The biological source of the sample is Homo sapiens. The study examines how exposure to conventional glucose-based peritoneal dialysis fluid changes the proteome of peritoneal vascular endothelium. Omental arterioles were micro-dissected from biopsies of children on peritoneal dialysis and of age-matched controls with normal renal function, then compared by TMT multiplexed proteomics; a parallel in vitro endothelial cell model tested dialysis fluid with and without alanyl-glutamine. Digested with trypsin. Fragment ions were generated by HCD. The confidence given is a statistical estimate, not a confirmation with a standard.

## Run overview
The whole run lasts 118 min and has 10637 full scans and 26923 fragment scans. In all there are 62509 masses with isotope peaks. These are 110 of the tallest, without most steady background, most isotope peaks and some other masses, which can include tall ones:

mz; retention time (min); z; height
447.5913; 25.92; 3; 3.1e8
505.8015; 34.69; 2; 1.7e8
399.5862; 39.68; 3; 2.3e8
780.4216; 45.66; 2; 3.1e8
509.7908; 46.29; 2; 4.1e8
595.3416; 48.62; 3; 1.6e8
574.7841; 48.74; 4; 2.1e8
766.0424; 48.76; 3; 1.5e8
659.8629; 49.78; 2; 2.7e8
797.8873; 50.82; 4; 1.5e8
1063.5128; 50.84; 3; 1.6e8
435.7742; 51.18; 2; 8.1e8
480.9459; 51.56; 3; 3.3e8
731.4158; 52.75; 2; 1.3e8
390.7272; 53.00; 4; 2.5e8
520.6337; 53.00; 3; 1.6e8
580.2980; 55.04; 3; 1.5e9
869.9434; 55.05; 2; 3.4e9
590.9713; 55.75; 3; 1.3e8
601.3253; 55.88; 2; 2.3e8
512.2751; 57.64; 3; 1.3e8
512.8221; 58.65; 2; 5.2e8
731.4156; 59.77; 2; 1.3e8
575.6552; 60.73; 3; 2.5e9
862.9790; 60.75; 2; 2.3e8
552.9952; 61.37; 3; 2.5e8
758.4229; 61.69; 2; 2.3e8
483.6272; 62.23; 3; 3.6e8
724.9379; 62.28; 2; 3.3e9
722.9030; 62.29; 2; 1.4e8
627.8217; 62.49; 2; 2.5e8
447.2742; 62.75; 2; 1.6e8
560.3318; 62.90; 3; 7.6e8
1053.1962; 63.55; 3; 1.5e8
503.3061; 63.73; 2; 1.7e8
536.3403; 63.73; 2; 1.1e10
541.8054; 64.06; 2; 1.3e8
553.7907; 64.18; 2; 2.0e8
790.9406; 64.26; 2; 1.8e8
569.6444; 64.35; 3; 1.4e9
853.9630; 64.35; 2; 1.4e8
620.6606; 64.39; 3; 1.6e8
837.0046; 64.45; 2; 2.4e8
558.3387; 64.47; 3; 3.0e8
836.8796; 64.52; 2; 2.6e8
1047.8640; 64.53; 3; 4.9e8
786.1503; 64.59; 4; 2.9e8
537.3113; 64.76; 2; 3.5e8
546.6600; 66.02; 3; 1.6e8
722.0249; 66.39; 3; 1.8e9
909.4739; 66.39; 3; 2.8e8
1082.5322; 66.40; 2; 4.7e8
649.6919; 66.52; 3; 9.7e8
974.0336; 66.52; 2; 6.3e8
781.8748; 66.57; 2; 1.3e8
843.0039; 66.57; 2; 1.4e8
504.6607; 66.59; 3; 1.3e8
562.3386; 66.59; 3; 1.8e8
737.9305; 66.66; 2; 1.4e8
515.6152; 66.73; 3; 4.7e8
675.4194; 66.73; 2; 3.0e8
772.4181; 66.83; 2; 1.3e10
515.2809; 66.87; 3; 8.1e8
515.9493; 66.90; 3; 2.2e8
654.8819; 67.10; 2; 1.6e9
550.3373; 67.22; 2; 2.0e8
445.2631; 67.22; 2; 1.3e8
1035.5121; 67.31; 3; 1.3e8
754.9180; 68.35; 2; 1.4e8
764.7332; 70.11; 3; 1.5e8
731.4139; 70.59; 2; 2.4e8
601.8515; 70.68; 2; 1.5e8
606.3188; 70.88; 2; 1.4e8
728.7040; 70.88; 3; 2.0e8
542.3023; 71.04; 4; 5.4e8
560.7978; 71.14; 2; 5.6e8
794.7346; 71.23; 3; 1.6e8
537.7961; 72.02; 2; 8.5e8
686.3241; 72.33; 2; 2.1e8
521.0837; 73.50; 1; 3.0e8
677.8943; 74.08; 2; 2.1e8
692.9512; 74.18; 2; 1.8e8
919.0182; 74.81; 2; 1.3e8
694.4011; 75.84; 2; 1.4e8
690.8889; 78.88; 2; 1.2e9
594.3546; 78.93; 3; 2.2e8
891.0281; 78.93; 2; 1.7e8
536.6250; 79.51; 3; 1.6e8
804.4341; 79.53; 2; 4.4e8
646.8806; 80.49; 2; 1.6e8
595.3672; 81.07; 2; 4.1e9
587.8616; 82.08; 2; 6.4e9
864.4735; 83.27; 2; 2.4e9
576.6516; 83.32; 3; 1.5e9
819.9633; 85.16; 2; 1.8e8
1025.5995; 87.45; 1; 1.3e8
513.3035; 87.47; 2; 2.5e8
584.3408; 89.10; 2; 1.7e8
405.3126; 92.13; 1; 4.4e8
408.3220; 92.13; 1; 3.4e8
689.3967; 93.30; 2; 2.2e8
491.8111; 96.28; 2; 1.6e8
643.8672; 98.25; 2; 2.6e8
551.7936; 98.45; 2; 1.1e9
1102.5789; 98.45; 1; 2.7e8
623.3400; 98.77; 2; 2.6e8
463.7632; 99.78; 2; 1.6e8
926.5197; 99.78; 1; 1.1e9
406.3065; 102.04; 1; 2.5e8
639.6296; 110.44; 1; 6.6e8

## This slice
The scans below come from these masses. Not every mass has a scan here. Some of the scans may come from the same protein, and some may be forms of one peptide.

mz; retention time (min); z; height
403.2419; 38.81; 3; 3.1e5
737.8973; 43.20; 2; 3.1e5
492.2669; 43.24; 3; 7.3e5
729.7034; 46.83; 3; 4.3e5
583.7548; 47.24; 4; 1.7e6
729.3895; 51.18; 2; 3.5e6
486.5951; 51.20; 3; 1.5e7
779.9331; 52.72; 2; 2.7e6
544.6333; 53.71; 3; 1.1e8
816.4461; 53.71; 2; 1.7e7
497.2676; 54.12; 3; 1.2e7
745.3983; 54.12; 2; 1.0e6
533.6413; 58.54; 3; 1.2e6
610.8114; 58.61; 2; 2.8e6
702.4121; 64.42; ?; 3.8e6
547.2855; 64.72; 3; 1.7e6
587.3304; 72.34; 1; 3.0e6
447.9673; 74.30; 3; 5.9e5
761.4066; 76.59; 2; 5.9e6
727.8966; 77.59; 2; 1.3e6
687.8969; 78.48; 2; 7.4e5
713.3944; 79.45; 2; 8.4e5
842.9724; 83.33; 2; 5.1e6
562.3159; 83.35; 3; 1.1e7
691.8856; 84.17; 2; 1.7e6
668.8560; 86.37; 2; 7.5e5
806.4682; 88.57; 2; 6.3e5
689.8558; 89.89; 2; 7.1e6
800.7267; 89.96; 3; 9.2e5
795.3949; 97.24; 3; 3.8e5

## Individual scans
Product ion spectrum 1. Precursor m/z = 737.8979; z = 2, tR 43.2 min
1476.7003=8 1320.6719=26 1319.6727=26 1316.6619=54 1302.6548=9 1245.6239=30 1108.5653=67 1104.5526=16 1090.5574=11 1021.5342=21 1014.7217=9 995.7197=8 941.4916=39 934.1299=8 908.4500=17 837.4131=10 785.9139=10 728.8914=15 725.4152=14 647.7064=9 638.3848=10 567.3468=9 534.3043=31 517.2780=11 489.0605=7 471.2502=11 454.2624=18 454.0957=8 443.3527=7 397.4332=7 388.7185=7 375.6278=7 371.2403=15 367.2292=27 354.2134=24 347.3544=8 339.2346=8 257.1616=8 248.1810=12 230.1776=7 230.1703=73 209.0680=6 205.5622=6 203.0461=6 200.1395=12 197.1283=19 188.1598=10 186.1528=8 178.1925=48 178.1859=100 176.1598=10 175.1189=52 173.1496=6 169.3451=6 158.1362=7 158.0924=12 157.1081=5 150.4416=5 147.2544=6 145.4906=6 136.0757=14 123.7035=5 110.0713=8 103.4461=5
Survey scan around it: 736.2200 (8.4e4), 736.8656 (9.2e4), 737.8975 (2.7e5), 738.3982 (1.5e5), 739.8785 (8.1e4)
Peak identities: immonium H = 110.0713, immonium Y = 136.0757, y1-H2O = 157.1081, y1-NH3 = 158.0924, y1 = 175.1189, PV internal = 197.1283, tag ion = 230.1703, y2-NH3 = 257.1616, a1 = 339.2346, y3-NH3 = 354.2134, b1 = 367.2292, y3 = 371.2403, b2 = 454.2624, b7^2 = 471.2502, y4-NH3 = 517.2780, y4 = 534.3043, b3 = 567.3468, b4 = 638.3848, b5 = 725.4152, parent-H2O^2 = 728.8914, y7 = 837.4131, y8 = 908.4500, b7 = 941.4916, y9 = 1021.5342, y10-H2O = 1090.5574, b8 = 1104.5526, y10 = 1108.5653
Matches: {"[TMT6plex]-HSLASSEYPVR": "99%"}

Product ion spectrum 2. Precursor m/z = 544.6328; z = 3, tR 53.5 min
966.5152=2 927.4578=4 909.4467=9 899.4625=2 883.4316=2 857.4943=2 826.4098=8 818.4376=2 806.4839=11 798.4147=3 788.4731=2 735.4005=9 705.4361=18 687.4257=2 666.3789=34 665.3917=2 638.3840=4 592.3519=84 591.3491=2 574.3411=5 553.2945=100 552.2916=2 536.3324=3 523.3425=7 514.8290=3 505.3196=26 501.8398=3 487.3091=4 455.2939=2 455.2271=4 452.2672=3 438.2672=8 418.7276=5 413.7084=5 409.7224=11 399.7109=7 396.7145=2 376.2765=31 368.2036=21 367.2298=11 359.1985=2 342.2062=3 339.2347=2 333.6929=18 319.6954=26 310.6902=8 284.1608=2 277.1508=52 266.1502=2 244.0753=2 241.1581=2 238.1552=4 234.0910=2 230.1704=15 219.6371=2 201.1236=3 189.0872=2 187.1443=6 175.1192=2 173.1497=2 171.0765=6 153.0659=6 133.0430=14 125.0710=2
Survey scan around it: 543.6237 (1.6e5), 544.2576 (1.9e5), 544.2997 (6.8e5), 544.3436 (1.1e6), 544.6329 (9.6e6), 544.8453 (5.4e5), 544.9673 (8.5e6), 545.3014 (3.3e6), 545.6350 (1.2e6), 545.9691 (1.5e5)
Peak identities: immonium C(cam) = 133.0430, LS internal = 201.1236, b2^2 = 219.6371, tag ion = 230.1704, b3^2 = 277.1508, b4^2 = 333.6929, a1 = 339.2347, b1 = 367.2298, y1 = 376.2765, b5^2 = 413.7084, b2 = 438.2672, b6-H2O^2 = 455.2271, y2-H2O = 487.3091, y2 = 505.3196, b3 = 553.2945, y3-H2O = 574.3411, y3 = 592.3519, a4 = 638.3840, b4 = 666.3789, y4-H2O = 687.4257, y4 = 705.4361, y5-H2O = 788.4731, a5 = 798.4147, y5 = 806.4839, b5 = 826.4098, a6 = 899.4625, b6-H2O = 909.4467, b6 = 927.4578, y6 = 966.5152
Matches: {"[TMT6plex]-HADIC[Carbamidomethyl]TLSEK[TMT6plex]": "99%"}

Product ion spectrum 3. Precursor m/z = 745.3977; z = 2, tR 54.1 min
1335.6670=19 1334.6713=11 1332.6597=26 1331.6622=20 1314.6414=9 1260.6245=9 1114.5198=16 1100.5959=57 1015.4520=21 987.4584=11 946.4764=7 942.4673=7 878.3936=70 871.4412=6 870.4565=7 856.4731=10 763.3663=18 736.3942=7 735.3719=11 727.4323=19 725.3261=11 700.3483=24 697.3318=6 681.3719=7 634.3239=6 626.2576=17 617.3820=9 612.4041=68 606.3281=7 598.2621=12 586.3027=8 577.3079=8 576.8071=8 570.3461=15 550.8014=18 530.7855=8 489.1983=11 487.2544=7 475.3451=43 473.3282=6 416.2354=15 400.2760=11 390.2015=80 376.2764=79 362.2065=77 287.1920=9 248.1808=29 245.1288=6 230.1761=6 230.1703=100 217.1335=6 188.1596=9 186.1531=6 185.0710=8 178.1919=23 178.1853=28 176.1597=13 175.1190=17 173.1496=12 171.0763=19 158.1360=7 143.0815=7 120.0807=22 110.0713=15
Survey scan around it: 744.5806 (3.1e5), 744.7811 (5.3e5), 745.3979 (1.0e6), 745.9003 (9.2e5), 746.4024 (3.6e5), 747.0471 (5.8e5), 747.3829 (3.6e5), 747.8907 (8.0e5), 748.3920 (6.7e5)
Peak identities: immonium H = 110.0713, immonium F = 120.0807, PF-CO internal = 217.1335, tag ion = 230.1703, PF internal = 245.1288, a1 = 362.2065, y1 = 376.2764, b1 = 390.2015, y2 = 475.3451, b2 = 487.2544, PFED internal = 489.1983, y7^2 = 550.8014, a3 = 606.3281, y3 = 612.4041, PFEDH internal = 626.2576, b3 = 634.3239, PFEDHV internal = 725.3261, y4 = 727.4323, a4 = 735.3719, parent-H2O^2 = 736.3942, b4 = 763.3663, y5 = 856.4731, b5 = 878.3936, a6 = 987.4584, b6 = 1015.4520, y7 = 1100.5959, b7 = 1114.5198
Matches: {"[TMT6plex]-C[Carbamidomethyl]PFEDHVK[TMT6plex]": "99%"}

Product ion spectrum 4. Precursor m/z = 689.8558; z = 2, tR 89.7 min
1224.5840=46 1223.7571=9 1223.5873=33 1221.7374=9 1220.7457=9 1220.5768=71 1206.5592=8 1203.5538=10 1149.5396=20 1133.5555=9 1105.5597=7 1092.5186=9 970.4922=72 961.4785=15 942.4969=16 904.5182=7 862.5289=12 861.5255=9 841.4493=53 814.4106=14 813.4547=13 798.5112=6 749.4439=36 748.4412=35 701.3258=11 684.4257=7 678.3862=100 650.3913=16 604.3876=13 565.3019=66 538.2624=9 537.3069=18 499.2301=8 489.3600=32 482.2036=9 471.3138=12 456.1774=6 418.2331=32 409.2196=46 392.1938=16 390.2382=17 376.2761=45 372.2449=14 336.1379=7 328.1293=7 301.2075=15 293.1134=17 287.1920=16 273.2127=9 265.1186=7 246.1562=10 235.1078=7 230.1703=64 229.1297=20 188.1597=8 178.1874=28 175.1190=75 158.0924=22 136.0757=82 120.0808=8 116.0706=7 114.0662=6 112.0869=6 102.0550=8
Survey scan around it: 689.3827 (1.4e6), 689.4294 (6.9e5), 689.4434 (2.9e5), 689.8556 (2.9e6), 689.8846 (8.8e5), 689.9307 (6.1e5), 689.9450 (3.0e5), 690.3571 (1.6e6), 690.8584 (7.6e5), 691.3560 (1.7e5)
Peak identities: immonium E = 102.0550, immonium R-NH3 = 112.0869, immonium F = 120.0808, immonium Y = 136.0757, y1-NH3 = 158.0924, y1 = 175.1190, y2-NH3 = 229.1297, tag ion = 230.1703, YA internal = 235.1078, y2 = 246.1562, YE-CO internal = 265.1186, b1 = 287.1920, YE internal = 293.1134, a2 = 390.2382, y3-NH3 = 392.1938, y3 = 409.2196, b2 = 418.2331, YEY internal = 456.1774, a3 = 537.3069, y4 = 538.2624, b3 = 565.3019, a4 = 650.3913, b4 = 678.3862, y5 = 701.3258, a5 = 813.4547, y6 = 814.4106, b5 = 841.4493, a6 = 942.4969, y7 = 961.4785, b6 = 970.4922, y8 = 1092.5186, a7 = 1105.5597, b7 = 1133.5555
Matches: {"[TMT6plex]-GMFLYEYAR": "99%"}

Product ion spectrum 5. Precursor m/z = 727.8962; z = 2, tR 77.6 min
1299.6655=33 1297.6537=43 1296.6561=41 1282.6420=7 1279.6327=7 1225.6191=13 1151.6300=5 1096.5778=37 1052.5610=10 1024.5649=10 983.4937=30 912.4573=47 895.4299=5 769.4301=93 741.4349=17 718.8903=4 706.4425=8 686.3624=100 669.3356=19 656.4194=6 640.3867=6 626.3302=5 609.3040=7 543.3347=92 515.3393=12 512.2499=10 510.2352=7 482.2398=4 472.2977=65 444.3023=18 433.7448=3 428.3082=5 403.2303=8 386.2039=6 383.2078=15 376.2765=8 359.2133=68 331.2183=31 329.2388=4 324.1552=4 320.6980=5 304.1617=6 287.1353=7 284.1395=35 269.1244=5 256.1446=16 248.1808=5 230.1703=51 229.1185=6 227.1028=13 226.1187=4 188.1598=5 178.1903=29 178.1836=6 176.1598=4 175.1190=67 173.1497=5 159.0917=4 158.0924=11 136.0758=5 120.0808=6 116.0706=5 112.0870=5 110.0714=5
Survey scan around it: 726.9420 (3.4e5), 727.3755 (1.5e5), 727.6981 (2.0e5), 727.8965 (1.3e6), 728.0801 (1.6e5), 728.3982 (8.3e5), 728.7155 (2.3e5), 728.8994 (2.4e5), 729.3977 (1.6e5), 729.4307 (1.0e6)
Peak identities: immonium R-NH3 = 112.0870, y1-NH3 = 158.0924, immonium W = 159.0917, y1 = 175.1190, PE internal = 227.1028, VE internal = 229.1185, tag ion = 230.1703, PW-CO internal = 256.1446, PW internal = 284.1395, y2-NH3 = 287.1353, y2 = 304.1617, PEP internal = 324.1552, a1 = 331.2183, b1 = 359.2133, PWV internal = 383.2078, y3-NH3 = 386.2039, y3 = 403.2303, a2 = 444.3023, b2 = 472.2977, PEPW internal = 510.2352, EPWV internal = 512.2499, a3 = 515.3393, b3 = 543.3347, PEPWV internal = 609.3040, b4 = 640.3867, y5-NH3 = 669.3356, y5 = 686.3624, parent-H2O^2 = 718.8903, a5 = 741.4349, b5 = 769.4301, y7-NH3 = 895.4299, y7 = 912.4573, y8 = 983.4937, a7 = 1024.5649, b7 = 1052.5610, y9 = 1096.5778, b8 = 1151.6300
Matches: {"[TMT6plex]-ELAPEPWVER": "99%"}

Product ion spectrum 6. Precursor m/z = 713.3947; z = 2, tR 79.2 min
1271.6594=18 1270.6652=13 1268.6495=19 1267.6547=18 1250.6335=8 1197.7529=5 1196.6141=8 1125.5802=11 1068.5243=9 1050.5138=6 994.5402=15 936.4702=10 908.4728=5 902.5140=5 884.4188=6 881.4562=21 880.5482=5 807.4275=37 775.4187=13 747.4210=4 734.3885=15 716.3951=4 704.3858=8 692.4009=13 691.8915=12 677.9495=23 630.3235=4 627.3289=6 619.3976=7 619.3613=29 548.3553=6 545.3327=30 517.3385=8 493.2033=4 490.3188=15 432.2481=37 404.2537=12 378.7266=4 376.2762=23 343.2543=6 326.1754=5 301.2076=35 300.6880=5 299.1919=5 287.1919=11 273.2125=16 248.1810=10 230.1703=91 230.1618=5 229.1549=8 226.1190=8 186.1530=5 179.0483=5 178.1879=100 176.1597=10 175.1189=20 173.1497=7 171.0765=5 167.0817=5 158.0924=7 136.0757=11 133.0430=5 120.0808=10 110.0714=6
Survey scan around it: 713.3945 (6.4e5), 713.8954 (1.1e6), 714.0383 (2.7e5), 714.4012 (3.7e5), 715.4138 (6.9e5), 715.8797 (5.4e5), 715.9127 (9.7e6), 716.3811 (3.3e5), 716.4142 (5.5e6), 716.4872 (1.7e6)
Peak identities: immonium F = 120.0808, tag ion = 230.1703, a1 = 273.2125, b1 = 301.2076, y1 = 376.2762, a2 = 404.2537, b2 = 432.2481, y2 = 490.3188, a3 = 517.3385, b3 = 545.3327, y3 = 619.3613, b4 = 692.4009, parent-H2O^2 = 704.3858, y4 = 734.3885, b5 = 807.4275, y5 = 881.4562, a6 = 908.4728, b6 = 936.4702, y6 = 994.5402, b7 = 1050.5138, y7 = 1125.5802
Matches: {"[TMT6plex]-AMLFDENK[TMT6plex]": "99%"}

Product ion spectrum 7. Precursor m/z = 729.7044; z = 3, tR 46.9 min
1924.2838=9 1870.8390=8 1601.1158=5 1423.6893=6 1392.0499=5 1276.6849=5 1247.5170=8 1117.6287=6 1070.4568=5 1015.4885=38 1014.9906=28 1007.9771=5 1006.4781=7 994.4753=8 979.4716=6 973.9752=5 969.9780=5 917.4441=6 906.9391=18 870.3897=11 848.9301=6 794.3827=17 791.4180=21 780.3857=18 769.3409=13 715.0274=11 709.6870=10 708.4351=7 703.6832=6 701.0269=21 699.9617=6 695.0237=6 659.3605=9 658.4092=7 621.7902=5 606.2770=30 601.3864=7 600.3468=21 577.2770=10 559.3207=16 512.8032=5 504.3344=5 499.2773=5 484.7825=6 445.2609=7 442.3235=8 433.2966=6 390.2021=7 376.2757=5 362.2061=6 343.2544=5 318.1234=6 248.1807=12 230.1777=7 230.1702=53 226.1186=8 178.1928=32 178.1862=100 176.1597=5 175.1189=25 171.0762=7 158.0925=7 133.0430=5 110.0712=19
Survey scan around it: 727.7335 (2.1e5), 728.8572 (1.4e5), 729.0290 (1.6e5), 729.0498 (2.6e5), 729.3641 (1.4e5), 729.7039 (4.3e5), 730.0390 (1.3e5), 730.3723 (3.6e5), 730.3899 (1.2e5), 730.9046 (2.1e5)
Peak identities: immonium C(cam) = 133.0430, y1-NH3 = 158.0925, y1 = 175.1189, tag ion = 230.1702, a1 = 362.2061, b1 = 390.2021, y7^2 = 559.3207, y5 = 600.3468, b3 = 606.2770, y9^2 = 659.3605, b4 = 769.3409, y11^2 = 791.4180, b9^2 = 794.3827, y12^2 = 848.9301, b5 = 870.3897, b11^2 = 906.9391, b7 = 1070.4568, y7 = 1117.6287
Matches: {"[TMT6plex]-C[Carbamidomethyl]TDYTAEC[Carbamidomethyl]K[TMT6plex]PQVTR": "99%"}

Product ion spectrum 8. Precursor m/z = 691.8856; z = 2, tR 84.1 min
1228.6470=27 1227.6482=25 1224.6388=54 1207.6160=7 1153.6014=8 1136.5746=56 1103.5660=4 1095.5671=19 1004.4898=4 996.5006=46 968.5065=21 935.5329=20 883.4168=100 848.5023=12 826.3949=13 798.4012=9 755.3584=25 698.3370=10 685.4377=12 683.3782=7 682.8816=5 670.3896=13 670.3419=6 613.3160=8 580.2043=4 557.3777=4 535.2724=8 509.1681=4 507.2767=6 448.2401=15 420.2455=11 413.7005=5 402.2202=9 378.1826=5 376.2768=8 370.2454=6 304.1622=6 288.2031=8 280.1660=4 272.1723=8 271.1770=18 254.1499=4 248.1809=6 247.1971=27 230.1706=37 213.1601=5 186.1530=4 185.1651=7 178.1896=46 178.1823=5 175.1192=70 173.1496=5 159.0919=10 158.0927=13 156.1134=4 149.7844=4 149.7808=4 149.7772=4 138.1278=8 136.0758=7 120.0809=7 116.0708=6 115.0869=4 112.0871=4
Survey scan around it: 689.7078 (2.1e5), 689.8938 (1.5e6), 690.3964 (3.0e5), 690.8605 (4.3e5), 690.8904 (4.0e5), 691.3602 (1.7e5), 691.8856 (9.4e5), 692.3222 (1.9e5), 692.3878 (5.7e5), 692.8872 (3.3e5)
Peak identities: immonium R-NH3 = 112.0871, immonium Y = 136.0758, y1-NH3 = 158.0927, immonium W = 159.0919, y1 = 175.1192, IV-CO internal = 185.1651, IV internal = 213.1601, tag ion = 230.1706, y2-NH3 = 271.1770, y2 = 288.2031, y3-NH3 = 370.2454, a1 = 420.2455, b1 = 448.2401, a2 = 507.2767, b2 = 535.2724, y5 = 557.3777, a3 = 670.3419, parent-H2O^2 = 682.8816, parent-NH3^2 = 683.3782, y7 = 685.4377, b3 = 698.3370, b4 = 755.3584, a5 = 798.4012, b5 = 826.3949, y8 = 848.5023, b6 = 883.4168, y9 = 935.5329, a7 = 968.5065, b7 = 996.5006, b8 = 1095.5671
Matches: {"[TMT6plex]-W[Dioxidation]SYGAGIVLR": "90%"}

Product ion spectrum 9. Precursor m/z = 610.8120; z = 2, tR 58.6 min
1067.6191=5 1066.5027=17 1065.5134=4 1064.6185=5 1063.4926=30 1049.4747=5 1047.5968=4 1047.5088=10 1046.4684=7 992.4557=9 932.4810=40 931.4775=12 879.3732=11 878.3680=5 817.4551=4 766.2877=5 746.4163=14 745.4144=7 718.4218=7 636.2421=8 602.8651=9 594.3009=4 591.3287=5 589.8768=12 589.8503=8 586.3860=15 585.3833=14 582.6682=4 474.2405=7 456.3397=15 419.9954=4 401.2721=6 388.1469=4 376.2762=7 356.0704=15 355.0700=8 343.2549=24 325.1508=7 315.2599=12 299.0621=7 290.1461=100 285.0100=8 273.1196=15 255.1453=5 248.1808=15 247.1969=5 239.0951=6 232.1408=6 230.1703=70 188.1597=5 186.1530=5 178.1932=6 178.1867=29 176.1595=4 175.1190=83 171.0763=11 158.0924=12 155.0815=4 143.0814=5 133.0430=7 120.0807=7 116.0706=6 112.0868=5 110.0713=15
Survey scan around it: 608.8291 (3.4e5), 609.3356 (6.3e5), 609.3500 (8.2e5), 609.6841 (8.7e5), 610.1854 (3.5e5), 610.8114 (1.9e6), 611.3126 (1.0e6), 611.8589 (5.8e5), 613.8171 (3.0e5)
Peak identities: immonium R-NH3 = 112.0868, immonium C(cam) = 133.0430, y1-NH3 = 158.0924, y1 = 175.1190, tag ion = 230.1703, y2-NH3 = 273.1196, y2 = 290.1461, a1 = 315.2599, b1 = 343.2549, y3-NH3 = 388.1469, b2 = 456.3397, b3 = 585.3833, y5 = 636.2421, b4 = 745.4144, y7 = 878.3680, b6 = 931.4775
Matches: {"[TMT6plex]-LLEC[Carbamidomethyl]ADDR": "99%"}

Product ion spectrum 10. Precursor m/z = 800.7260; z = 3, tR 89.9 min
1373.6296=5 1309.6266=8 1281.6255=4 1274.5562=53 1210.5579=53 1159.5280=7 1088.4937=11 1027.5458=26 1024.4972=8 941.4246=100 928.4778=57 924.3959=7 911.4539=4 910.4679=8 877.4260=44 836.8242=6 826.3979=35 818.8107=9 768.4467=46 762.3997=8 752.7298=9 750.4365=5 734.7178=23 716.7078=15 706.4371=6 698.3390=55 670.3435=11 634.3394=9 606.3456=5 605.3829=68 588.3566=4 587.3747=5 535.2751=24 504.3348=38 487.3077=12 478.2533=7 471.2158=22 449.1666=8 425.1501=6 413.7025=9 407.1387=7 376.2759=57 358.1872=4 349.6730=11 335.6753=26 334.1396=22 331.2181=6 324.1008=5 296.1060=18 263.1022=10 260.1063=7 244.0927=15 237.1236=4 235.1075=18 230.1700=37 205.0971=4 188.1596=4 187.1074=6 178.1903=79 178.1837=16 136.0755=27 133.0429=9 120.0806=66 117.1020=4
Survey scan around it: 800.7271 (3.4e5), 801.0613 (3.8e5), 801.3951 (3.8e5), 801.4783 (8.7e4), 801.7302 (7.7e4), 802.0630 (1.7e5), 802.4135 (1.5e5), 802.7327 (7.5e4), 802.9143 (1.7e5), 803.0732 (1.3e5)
Peak identities: immonium F = 120.0806, immonium C(cam) = 133.0429, immonium Y = 136.0755, tag ion = 230.1700, DF-CO internal = 235.1075, QD internal = 244.0927, VC[Carbamidomethyl] internal = 260.1063, DF internal = 263.1022, C[Carbamidomethyl]Y-CO internal = 296.1060, C[Carbamidomethyl]Y internal = 324.1008, b1 = 331.2181, DFA internal = 334.1396, y1 = 376.2759, C[Carbamidomethyl]YT-H2O internal = 407.1387, C[Carbamidomethyl]YT internal = 425.1501, DFAD internal = 449.1666, b2 = 478.2533, y2-NH3 = 487.3077, y2 = 504.3348, b3 = 535.2751, y3-H2O = 587.3747, y3-NH3 = 588.3566, y3 = 605.3829, b4-CH4SO = 634.3394, a4 = 670.3435, b4 = 698.3390, y4-H2O = 750.4365, b5-CH4SO = 762.3997, y4 = 768.4467, b5 = 826.3979, b6-CH4SO = 877.4260, y5-H2O = 910.4679, y5-NH3 = 911.4539, b6-NH3 = 924.3959, y5 = 928.4778, b6 = 941.4246, b7-CH4SO = 1024.4972, y6 = 1027.5458, b7 = 1088.4937, b8 = 1159.5280, b9-CH4SO = 1210.5579, b9 = 1274.5562, b10-CH4SO = 1309.6266, b10 = 1373.6296
Matches: {"[TMT6plex]-TM[Oxidation]GYQDFADVVC[Carbamidomethyl]YTQK[TMT6plex]": "99%"}

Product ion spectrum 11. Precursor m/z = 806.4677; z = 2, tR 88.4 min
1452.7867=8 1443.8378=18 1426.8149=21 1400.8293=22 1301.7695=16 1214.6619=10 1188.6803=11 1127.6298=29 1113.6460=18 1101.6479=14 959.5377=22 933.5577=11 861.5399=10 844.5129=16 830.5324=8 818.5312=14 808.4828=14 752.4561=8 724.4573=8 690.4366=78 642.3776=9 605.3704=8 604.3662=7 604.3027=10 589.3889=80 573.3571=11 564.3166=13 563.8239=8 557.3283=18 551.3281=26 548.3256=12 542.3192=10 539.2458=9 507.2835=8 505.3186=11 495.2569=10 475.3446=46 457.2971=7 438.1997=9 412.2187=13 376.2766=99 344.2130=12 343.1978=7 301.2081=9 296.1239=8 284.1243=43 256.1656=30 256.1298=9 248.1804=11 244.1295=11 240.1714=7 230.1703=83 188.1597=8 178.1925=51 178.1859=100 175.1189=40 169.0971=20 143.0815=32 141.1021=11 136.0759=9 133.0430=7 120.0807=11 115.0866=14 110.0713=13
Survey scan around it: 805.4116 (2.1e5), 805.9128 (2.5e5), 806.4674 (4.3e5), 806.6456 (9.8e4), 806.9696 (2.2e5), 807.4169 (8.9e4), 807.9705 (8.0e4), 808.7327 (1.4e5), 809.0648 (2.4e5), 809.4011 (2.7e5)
Peak identities: no ion series assigned
Matches: none found

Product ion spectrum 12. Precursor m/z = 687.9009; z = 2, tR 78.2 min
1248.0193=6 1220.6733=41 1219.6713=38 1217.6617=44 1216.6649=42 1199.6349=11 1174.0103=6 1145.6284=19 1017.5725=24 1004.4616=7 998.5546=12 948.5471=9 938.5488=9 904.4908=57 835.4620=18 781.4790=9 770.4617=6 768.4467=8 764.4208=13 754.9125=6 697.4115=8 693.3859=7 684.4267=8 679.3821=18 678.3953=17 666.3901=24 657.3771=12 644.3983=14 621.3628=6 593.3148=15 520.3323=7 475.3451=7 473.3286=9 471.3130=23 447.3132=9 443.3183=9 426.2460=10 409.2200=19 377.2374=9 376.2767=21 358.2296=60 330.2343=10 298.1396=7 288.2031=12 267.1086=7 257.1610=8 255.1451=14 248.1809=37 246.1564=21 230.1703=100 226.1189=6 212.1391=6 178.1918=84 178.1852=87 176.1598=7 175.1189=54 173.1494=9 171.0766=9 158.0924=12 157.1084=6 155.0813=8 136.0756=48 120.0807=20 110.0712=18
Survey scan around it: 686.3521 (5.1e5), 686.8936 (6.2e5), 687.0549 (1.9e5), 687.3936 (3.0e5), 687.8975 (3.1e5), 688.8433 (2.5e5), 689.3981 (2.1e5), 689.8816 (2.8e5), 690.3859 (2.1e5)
Peak identities: immonium Y = 136.0756, y1-H2O = 157.1084, y1-NH3 = 158.0924, y1 = 175.1189, tag ion = 230.1703, y2-NH3 = 257.1610, PEA internal = 298.1396, a1 = 330.2343, b1 = 358.2296, a2 = 443.3183, b2 = 471.3130, y6 = 678.3953, parent-NH3^2 = 679.3821, b4 = 697.4115, b5 = 768.4467, y8 = 904.4908, b7 = 938.5488, y9 = 1017.5725
Matches: {"[TMT6plex]-QIPEALGYVR": "85%"}

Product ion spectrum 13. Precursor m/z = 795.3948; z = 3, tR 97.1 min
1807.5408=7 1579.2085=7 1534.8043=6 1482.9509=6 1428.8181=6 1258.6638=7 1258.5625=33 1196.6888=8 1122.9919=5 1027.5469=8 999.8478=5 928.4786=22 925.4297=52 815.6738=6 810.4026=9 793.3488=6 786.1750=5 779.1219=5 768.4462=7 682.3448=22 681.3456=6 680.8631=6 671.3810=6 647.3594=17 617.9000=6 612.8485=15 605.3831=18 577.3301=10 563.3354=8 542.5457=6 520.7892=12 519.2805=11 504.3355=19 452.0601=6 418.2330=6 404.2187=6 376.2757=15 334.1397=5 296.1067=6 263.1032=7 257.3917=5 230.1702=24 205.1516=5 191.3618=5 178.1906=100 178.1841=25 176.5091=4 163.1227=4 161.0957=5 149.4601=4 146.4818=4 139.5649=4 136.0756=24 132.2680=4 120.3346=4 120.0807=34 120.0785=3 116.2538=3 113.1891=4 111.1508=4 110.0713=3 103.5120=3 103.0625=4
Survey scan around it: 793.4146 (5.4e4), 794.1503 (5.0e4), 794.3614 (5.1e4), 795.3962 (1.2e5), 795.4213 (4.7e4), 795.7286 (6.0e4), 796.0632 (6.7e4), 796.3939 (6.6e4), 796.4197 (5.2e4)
Compared with scan 10, the neutral mass is about 15.99 Da lighter. The peaks in common include scan 10's y1, y2, y3, y4, y5 and y6. Moved by the same mass: scan 10's b3 to 519.2805, b4 to 682.3448, b5 to 810.4026, b6 to 925.4297, b9 to 1258.5625.
Peak identities: immonium F = 120.0807, immonium Y = 136.0756, tag ion = 230.1702, DFA internal = 334.1397, y1 = 376.2757, y2 = 504.3355, b3 = 519.2805, y3 = 605.3831, b4 = 682.3448, y4 = 768.4462, b5 = 810.4026, b6 = 925.4297, y5 = 928.4786, y6 = 1027.5469, b9 = 1258.5625
Matches: {"[TMT6plex]-TMGYQDFADVVC[Carbamidomethyl]YTQK[TMT6plex]": "99%"}

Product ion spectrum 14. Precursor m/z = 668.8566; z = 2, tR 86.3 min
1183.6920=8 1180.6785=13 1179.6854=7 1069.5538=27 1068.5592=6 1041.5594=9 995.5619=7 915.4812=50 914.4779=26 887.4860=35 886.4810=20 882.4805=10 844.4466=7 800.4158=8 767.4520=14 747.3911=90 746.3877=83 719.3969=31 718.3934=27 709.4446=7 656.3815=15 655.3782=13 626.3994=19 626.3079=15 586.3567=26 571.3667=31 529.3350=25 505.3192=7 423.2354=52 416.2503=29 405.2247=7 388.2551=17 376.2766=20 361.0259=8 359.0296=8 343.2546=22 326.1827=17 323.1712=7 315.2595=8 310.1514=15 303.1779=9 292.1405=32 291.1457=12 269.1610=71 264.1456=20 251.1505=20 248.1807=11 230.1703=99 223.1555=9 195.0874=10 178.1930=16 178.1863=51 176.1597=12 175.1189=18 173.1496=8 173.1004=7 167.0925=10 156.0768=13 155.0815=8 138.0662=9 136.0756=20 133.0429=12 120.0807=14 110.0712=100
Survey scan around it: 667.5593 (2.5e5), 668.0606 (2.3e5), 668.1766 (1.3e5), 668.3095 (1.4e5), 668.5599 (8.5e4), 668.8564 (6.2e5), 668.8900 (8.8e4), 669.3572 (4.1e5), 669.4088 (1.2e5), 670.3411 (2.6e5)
Peak identities: immonium H = 110.0712, immonium C(cam) = 133.0429, tag ion = 230.1703, y2-H2O = 251.1505, y2 = 269.1610, PGH internal = 292.1405, PAPG internal = 323.1712, y3 = 326.1827, a1 = 388.2551, y4-H2O = 405.2247, b1 = 416.2503, y4 = 423.2354, b2 = 529.3350, b3 = 586.3567, a4 = 718.3934, b4 = 746.3877, a6 = 886.4810, b6 = 914.4779, b8 = 1068.5592
Matches: {"[TMT6plex]-WLGC[Carbamidomethyl]PAPGHL": "99%"}

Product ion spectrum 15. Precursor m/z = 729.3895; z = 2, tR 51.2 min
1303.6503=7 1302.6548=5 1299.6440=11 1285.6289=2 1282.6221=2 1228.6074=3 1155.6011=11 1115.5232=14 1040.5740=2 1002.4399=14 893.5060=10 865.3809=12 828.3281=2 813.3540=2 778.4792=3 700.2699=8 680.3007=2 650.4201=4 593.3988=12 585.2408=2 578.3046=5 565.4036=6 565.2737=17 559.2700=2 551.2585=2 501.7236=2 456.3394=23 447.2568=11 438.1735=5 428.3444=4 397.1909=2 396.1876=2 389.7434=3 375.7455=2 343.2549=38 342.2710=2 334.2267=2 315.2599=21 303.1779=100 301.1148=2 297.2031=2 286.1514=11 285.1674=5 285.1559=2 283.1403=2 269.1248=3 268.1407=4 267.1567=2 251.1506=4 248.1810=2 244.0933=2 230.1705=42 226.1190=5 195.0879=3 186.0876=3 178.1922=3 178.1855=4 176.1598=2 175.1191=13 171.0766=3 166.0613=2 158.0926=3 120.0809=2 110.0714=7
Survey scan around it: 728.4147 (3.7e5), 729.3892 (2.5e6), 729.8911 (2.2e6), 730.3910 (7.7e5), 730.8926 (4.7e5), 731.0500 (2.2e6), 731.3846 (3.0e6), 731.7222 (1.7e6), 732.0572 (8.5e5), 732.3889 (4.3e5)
Peak identities: immonium H = 110.0714, immonium F = 120.0809, y1-NH3 = 158.0926, y1 = 175.1191, GQ internal = 186.0876, HG internal = 195.0879, tag ion = 230.1705, QD internal = 244.0933, IH internal = 251.1506, y2-H2O = 285.1674, y2-NH3 = 286.1514, GQD internal = 301.1148, y2 = 303.1779, a1 = 315.2599, b1 = 343.2549, b5^2 = 389.7434, a2 = 428.3444, HGQD internal = 438.1735, b6^2 = 447.2568, b2 = 456.3394, y8^2 = 501.7236, y4 = 565.2737, a3 = 565.4036, b8^2 = 578.3046, b3 = 593.3988, b4 = 650.4201, y5 = 680.3007, b5 = 778.4792, y7 = 865.3809, b6 = 893.5060, y8 = 1002.4399, b7 = 1040.5740, y9 = 1115.5232, b8 = 1155.6011
Matches: {"[TMT6plex]-IIHGQDFDQR": "99%"}

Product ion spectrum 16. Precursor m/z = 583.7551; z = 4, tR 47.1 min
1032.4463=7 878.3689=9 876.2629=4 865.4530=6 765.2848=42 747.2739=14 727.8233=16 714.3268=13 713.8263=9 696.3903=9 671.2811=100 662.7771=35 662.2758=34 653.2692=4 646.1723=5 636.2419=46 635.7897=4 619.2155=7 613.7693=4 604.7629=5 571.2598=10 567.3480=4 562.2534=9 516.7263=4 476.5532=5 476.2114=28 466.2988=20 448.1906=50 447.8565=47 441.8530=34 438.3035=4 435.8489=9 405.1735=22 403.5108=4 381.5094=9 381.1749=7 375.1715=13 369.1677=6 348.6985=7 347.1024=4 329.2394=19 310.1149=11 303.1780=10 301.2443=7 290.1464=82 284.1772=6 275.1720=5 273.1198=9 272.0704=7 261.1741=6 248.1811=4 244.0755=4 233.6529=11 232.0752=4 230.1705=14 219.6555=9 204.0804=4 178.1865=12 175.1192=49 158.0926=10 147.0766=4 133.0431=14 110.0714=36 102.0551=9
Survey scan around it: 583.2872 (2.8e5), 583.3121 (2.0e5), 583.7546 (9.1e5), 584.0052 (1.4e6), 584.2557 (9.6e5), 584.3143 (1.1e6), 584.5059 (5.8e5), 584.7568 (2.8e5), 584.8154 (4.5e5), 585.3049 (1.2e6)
Compared with scan 9, the neutral mass is about 1111.38 Da heavier. Recurring here: that scan's y1, y2, y5 and y7.
Peak identities: immonium E = 102.0551, immonium H = 110.0714, immonium C(cam) = 133.0431, y1-NH3 = 158.0926, y1 = 175.1192, C[Carbamidomethyl]A-CO internal = 204.0804, tag ion = 230.1705, C[Carbamidomethyl]A internal = 232.0752, b2^2 = 233.6529, y2-NH3 = 273.1198, b3-H2O^2 = 275.1720, b3^2 = 284.1772, y2 = 290.1464, a1 = 301.2443, y5-NH3^2 = 310.1149, b1 = 329.2394, C[Carbamidomethyl]AD internal = 347.1024, b4^2 = 348.6985, y3 = 405.1735, a2 = 438.3035, b9^3 = 447.8565, b9^3 iso1 = 448.1906, b2 = 466.2988, y4 = 476.2114, b3 = 567.3480, b8-H2O^2 = 604.7629, b8^2 = 613.7693, y5-NH3 = 619.2155, y5 = 636.2419, b9-H2O^2 = 662.2758, b9-H2O^2 iso1 = 662.7771, b9^2 = 671.2811, b4 = 696.3903, b10^2 = 727.8233, y6-H2O = 747.2739, y6 = 765.2848, y7 = 878.3689
Matches: {"[TMT6plex]-VHTEC[Carbamidomethyl]C[Carbamidomethyl]H[Oxidation]GDLLEC[Carbamidomethyl]ADDR": "70%"}

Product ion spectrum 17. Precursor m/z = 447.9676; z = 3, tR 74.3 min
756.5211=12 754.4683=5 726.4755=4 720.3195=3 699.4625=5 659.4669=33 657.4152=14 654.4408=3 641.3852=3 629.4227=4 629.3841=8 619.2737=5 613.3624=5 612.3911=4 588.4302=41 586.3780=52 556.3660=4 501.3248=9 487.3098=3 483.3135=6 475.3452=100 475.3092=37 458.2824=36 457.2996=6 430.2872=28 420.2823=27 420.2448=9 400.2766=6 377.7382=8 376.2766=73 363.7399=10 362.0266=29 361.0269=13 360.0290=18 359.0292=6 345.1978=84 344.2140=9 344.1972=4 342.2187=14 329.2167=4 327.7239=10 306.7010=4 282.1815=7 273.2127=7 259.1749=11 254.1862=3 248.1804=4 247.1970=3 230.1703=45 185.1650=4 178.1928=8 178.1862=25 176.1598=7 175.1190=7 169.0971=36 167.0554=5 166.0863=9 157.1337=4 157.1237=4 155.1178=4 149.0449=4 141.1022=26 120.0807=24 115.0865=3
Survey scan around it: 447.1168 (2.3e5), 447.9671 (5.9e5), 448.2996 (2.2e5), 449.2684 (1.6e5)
Peak identities: tag ion = 230.1703, y1 = 376.2766, b5^2 = 377.7382, b2 = 430.2872, b7-NH3^2 = 475.3092, y3 = 588.4302, y4 = 659.4669, y5 = 756.5211
Matches: {"[TMT6plex]-VTRPAVLK[TMT6plex]": "35%", "[TMT6plex]-TVNIPVLK[TMT6plex]": "25%"}
More than one peptide fits the precursor and some of the fragments.

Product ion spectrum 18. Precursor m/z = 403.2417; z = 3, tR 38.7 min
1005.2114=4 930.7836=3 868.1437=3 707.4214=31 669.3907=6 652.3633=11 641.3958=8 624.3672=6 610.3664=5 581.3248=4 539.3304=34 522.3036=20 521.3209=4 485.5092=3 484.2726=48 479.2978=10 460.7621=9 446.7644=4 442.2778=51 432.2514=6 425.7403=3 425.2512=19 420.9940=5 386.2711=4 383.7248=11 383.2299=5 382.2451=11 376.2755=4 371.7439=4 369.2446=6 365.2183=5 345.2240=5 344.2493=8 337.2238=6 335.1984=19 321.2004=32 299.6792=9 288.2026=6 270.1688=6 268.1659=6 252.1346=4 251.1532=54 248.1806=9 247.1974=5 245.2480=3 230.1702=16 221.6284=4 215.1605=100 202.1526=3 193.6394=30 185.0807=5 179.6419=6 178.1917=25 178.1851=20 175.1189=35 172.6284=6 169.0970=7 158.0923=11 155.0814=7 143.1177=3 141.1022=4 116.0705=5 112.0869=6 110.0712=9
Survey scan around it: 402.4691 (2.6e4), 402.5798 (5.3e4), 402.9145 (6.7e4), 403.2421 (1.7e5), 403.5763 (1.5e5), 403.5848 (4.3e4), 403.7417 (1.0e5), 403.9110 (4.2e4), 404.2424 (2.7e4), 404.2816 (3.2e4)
Peak identities: immonium R-NH3 = 112.0869, PA-CO internal = 141.1022, PG internal = 155.0814, y1-NH3 = 158.0923, PA internal = 169.0970, y1 = 175.1189, b1^2 = 193.6394, tag ion = 230.1702, b2^2 = 251.1532, PPG internal = 252.1346, PGL internal = 268.1659, y5^2 = 270.1688, y2 = 288.2026, b3^2 = 299.6792, b4^2 = 335.1984, y3 = 345.2240, PPGL internal = 365.2183, b5^2 = 383.7248, b1 = 386.2711, y4-NH3 = 425.2512, b6^2 = 432.2514, y4 = 442.2778, b7^2 = 460.7621, b2-NH3 = 484.2726, y5-NH3 = 522.3036, y5 = 539.3304, b3-NH3 = 581.3248, y6 = 610.3664, a4 = 641.3958, b4-NH3 = 652.3633, b4 = 669.3907, y7 = 707.4214
Matches: {"[TMT6plex]-RDPAPPGLR": "99%"}

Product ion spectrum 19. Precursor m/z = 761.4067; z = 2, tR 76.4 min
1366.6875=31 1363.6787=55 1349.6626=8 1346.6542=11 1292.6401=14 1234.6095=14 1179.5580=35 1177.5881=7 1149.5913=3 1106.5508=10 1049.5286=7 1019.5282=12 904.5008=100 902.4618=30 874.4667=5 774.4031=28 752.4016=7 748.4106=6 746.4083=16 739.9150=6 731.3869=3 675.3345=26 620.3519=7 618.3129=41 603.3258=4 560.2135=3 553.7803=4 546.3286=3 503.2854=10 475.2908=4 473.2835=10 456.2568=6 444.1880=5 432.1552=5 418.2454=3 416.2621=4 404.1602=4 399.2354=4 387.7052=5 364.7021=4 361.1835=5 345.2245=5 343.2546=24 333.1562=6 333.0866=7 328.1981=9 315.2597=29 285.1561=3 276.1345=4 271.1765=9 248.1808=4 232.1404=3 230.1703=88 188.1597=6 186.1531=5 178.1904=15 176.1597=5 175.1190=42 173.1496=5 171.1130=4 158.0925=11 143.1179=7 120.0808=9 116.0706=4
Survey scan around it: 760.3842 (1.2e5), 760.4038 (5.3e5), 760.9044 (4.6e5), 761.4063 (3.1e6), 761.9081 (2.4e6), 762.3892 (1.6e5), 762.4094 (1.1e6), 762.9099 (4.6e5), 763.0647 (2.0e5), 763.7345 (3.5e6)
Peak identities: immonium F = 120.0808, GI-CO internal = 143.1179, y1-NH3 = 158.0925, GI internal = 171.1130, y1 = 175.1190, tag ion = 230.1703, y2-NH3 = 271.1765, QF internal = 276.1345, GVQ internal = 285.1561, a1 = 315.2597, y3-NH3 = 328.1981, C[Carbamidomethyl]DG internal = 333.0866, QFG internal = 333.1562, b1 = 343.2546, y3 = 345.2245, y4-NH3 = 399.2354, y4 = 416.2621, C[Carbamidomethyl]DGV internal = 432.1552, y5-NH3 = 456.2568, y5 = 473.2835, a2 = 475.2908, b2 = 503.2854, y6-NH3 = 603.3258, b3 = 618.3129, y6 = 620.3519, b4 = 675.3345, y7-NH3 = 731.3869, a5 = 746.4083, y7 = 748.4106, parent-H2O^2 = 752.4016, b5 = 774.4031, a6 = 874.4667, b6 = 902.4618, y9 = 904.5008, y10 = 1019.5282, b7 = 1049.5286, b8 = 1106.5508, a9 = 1149.5913, b9 = 1177.5881, y11 = 1179.5580, b10 = 1234.6095
Matches: {"[TMT6plex]-IC[Carbamidomethyl]DGVQFGAGIR": "99%"}

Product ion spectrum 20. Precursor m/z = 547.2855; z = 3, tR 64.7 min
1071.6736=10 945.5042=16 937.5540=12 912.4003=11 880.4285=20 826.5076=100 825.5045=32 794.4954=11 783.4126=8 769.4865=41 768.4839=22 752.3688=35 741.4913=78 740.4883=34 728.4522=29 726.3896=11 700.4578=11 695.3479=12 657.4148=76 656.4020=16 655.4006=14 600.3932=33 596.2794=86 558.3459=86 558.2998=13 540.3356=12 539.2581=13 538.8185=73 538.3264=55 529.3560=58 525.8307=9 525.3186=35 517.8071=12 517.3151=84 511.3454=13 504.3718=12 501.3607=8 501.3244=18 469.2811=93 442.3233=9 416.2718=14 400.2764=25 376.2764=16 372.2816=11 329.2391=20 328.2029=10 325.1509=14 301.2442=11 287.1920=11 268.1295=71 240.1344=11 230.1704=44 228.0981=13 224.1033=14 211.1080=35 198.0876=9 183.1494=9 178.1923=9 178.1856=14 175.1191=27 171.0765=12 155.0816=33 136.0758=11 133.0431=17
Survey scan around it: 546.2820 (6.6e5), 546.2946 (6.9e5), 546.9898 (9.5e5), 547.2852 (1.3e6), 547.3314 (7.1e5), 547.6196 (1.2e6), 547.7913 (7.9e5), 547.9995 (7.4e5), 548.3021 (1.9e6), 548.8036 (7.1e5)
Peak identities: immonium C(cam) = 133.0431, immonium Y = 136.0758, y1 = 175.1191, tag ion = 230.1704, a1 = 301.2442, b1 = 329.2391, b2 = 416.2718, a3 = 501.3607, b3-H2O = 511.3454, b3 = 529.3560, y5 = 539.2581, y6 = 596.2794, b4 = 600.3932, b5 = 657.4148, y7 = 695.3479, a6 = 700.4578, b6 = 728.4522, y8 = 752.3688, y9 = 912.4003, b8 = 945.5042
Matches: {"[TMT6plex]-VSLAGAC[Carbamidomethyl]GVGGYGSR": "99%"}

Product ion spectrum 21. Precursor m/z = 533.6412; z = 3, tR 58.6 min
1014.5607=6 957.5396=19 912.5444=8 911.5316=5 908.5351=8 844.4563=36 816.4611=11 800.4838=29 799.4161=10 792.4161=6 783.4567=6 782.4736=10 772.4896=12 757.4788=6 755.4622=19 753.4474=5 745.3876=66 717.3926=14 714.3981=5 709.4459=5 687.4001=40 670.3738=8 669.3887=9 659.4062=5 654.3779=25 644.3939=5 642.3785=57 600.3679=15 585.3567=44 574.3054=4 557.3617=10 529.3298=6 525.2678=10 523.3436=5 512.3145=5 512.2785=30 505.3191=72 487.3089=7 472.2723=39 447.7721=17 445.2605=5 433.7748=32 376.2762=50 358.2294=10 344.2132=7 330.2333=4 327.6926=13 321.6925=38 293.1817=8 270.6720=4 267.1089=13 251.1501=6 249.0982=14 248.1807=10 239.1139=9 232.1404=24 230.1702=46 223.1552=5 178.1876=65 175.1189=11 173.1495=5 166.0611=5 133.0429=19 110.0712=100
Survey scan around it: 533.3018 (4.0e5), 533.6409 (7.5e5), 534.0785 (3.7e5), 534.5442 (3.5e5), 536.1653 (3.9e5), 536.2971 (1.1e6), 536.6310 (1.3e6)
Peak identities: immonium H = 110.0712, immonium C(cam) = 133.0429, LH-CO internal = 223.1552, tag ion = 230.1702, HE-CO internal = 239.1139, HE-H2O internal = 249.0982, LH internal = 251.1501, HE internal = 267.1089, y3^2 = 321.6925, b1 = 344.2132, y1 = 376.2762, b2 = 472.2723, y2-H2O = 487.3089, y2 = 505.3191, a3 = 557.3617, b3 = 585.3567, y3 = 642.3785, a4 = 717.3926, b4 = 745.3876, y4 = 755.4622, a5 = 816.4611, b5 = 844.4563, b6 = 957.5396, y6 = 1014.5607
Matches: {"[TMT6plex]-NQLC[Carbamidomethyl]VLHEK[TMT6plex]": "99%"}

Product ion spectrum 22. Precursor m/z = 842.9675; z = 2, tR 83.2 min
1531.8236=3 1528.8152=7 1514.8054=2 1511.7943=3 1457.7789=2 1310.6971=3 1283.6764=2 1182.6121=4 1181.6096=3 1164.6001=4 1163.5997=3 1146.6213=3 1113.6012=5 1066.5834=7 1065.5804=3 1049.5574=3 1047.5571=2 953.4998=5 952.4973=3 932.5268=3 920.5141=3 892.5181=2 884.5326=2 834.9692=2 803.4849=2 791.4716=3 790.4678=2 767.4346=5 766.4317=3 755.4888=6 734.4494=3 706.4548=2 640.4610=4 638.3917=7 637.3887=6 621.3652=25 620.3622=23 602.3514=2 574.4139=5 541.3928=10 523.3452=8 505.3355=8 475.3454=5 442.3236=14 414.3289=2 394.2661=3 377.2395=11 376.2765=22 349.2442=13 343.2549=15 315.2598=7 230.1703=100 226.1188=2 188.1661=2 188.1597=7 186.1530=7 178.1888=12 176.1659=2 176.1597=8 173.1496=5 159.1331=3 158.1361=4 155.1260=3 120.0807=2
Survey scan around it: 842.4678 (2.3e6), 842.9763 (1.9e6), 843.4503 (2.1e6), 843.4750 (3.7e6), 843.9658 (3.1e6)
Peak identities: immonium F = 120.0807, tag ion = 230.1703, y1 = 376.2765, b2 = 505.3355, y2 = 523.3452, b3-H2O = 602.3514, b3 = 620.3622, y3 = 637.3887, y4 = 766.4317, b5 = 790.4678, y6 = 952.4973, y7 = 1065.5804
Matches: {"FK[TMT6plex]DLGEENFK[TMT6plex]": "99%"}

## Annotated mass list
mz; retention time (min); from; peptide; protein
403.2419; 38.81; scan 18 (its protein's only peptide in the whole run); [TMT6plex]-RDPAPPGLR; SCRIB (rests on one peptide)
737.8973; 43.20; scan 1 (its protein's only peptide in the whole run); [TMT6plex]-HSLASSEYPVR; GALK1 (rests on one peptide)
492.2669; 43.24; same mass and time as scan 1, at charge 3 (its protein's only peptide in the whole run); [TMT6plex]-HSLASSEYPVR; GALK1 (rests on one peptide)
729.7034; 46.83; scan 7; [TMT6plex]-C[Carbamidomethyl]TDYTAEC[Carbamidomethyl]K[TMT6plex]PQVTR; VTN
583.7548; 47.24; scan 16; [TMT6plex]-VHTEC[Carbamidomethyl]C[Carbamidomethyl]H[Oxidation]GDLLEC[Carbamidomethyl]ADDR (uncertain); ALB, if the peptide is right
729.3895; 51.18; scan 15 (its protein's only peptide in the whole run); [TMT6plex]-IIHGQDFDQR; GNA13 (rests on one peptide)
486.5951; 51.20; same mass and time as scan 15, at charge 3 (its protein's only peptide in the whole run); [TMT6plex]-IIHGQDFDQR; GNA13 (rests on one peptide)
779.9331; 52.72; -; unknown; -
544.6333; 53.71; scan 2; [TMT6plex]-HADIC[Carbamidomethyl]TLSEK[TMT6plex]; ALB
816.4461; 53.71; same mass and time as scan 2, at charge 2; [TMT6plex]-HADIC[Carbamidomethyl]TLSEK[TMT6plex]; ALB
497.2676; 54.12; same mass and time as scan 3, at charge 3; [TMT6plex]-C[Carbamidomethyl]PFEDHVK[TMT6plex]; ALB
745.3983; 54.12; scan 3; [TMT6plex]-C[Carbamidomethyl]PFEDHVK[TMT6plex]; ALB
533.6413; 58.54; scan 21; [TMT6plex]-NQLC[Carbamidomethyl]VLHEK[TMT6plex]; ALB
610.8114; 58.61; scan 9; [TMT6plex]-LLEC[Carbamidomethyl]ADDR; ALB
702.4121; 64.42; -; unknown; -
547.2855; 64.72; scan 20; [TMT6plex]-VSLAGAC[Carbamidomethyl]GVGGYGSR; KRT5 (or a close relative), a contaminant
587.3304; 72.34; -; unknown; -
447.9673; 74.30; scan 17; [TMT6plex]-VTRPAVLK[TMT6plex] (only a guess); -
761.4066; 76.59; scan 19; [TMT6plex]-IC[Carbamidomethyl]DGVQFGAGIR; SAMM50
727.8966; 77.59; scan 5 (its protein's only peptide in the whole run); [TMT6plex]-ELAPEPWVER; HGH1 (rests on one peptide)
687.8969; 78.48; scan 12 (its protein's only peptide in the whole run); [TMT6plex]-QIPEALGYVR; TTC7B (rests on one peptide)
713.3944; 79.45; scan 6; [TMT6plex]-AMLFDENK[TMT6plex]; CDC42BPB
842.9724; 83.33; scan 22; FK[TMT6plex]DLGEENFK[TMT6plex]; ALB
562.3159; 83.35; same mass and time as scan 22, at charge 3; FK[TMT6plex]DLGEENFK[TMT6plex]; ALB
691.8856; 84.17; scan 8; [TMT6plex]-W[Dioxidation]SYGAGIVLR; SAMM50
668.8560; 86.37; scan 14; [TMT6plex]-WLGC[Carbamidomethyl]PAPGHL; VTN
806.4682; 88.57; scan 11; unknown; -
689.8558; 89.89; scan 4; [TMT6plex]-GMFLYEYAR; ALB
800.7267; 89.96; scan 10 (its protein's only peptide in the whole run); [TMT6plex]-TM[Oxidation]GYQDFADVVC[Carbamidomethyl]YTQK[TMT6plex]; CFI (rests on one peptide)
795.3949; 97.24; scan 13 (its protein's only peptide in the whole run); [TMT6plex]-TMGYQDFADVVC[Carbamidomethyl]YTQK[TMT6plex]; CFI (rests on one peptide)

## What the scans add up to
- Scans 2, 3, 4, 9, 21 and 22: 6 peptides of Albumin (ALB, P02768). These scans cover residues 35-44, 58-65, 274-281, 352-360, 482-490 and 534-543 of its 609 residues. Scan 16 may belong here too.
- Scans 7 and 14: 2 peptides of Vitronectin (VTN, P04004). These scans cover residues 51-64 and 469-478 of its 478 residues.
- Scans 8 and 19: 2 peptides of Sorting and assembly machinery component 50 homolog (SAMM50, Q9Y512). These scans cover residues 424-433 and 456-467 of its 469 residues.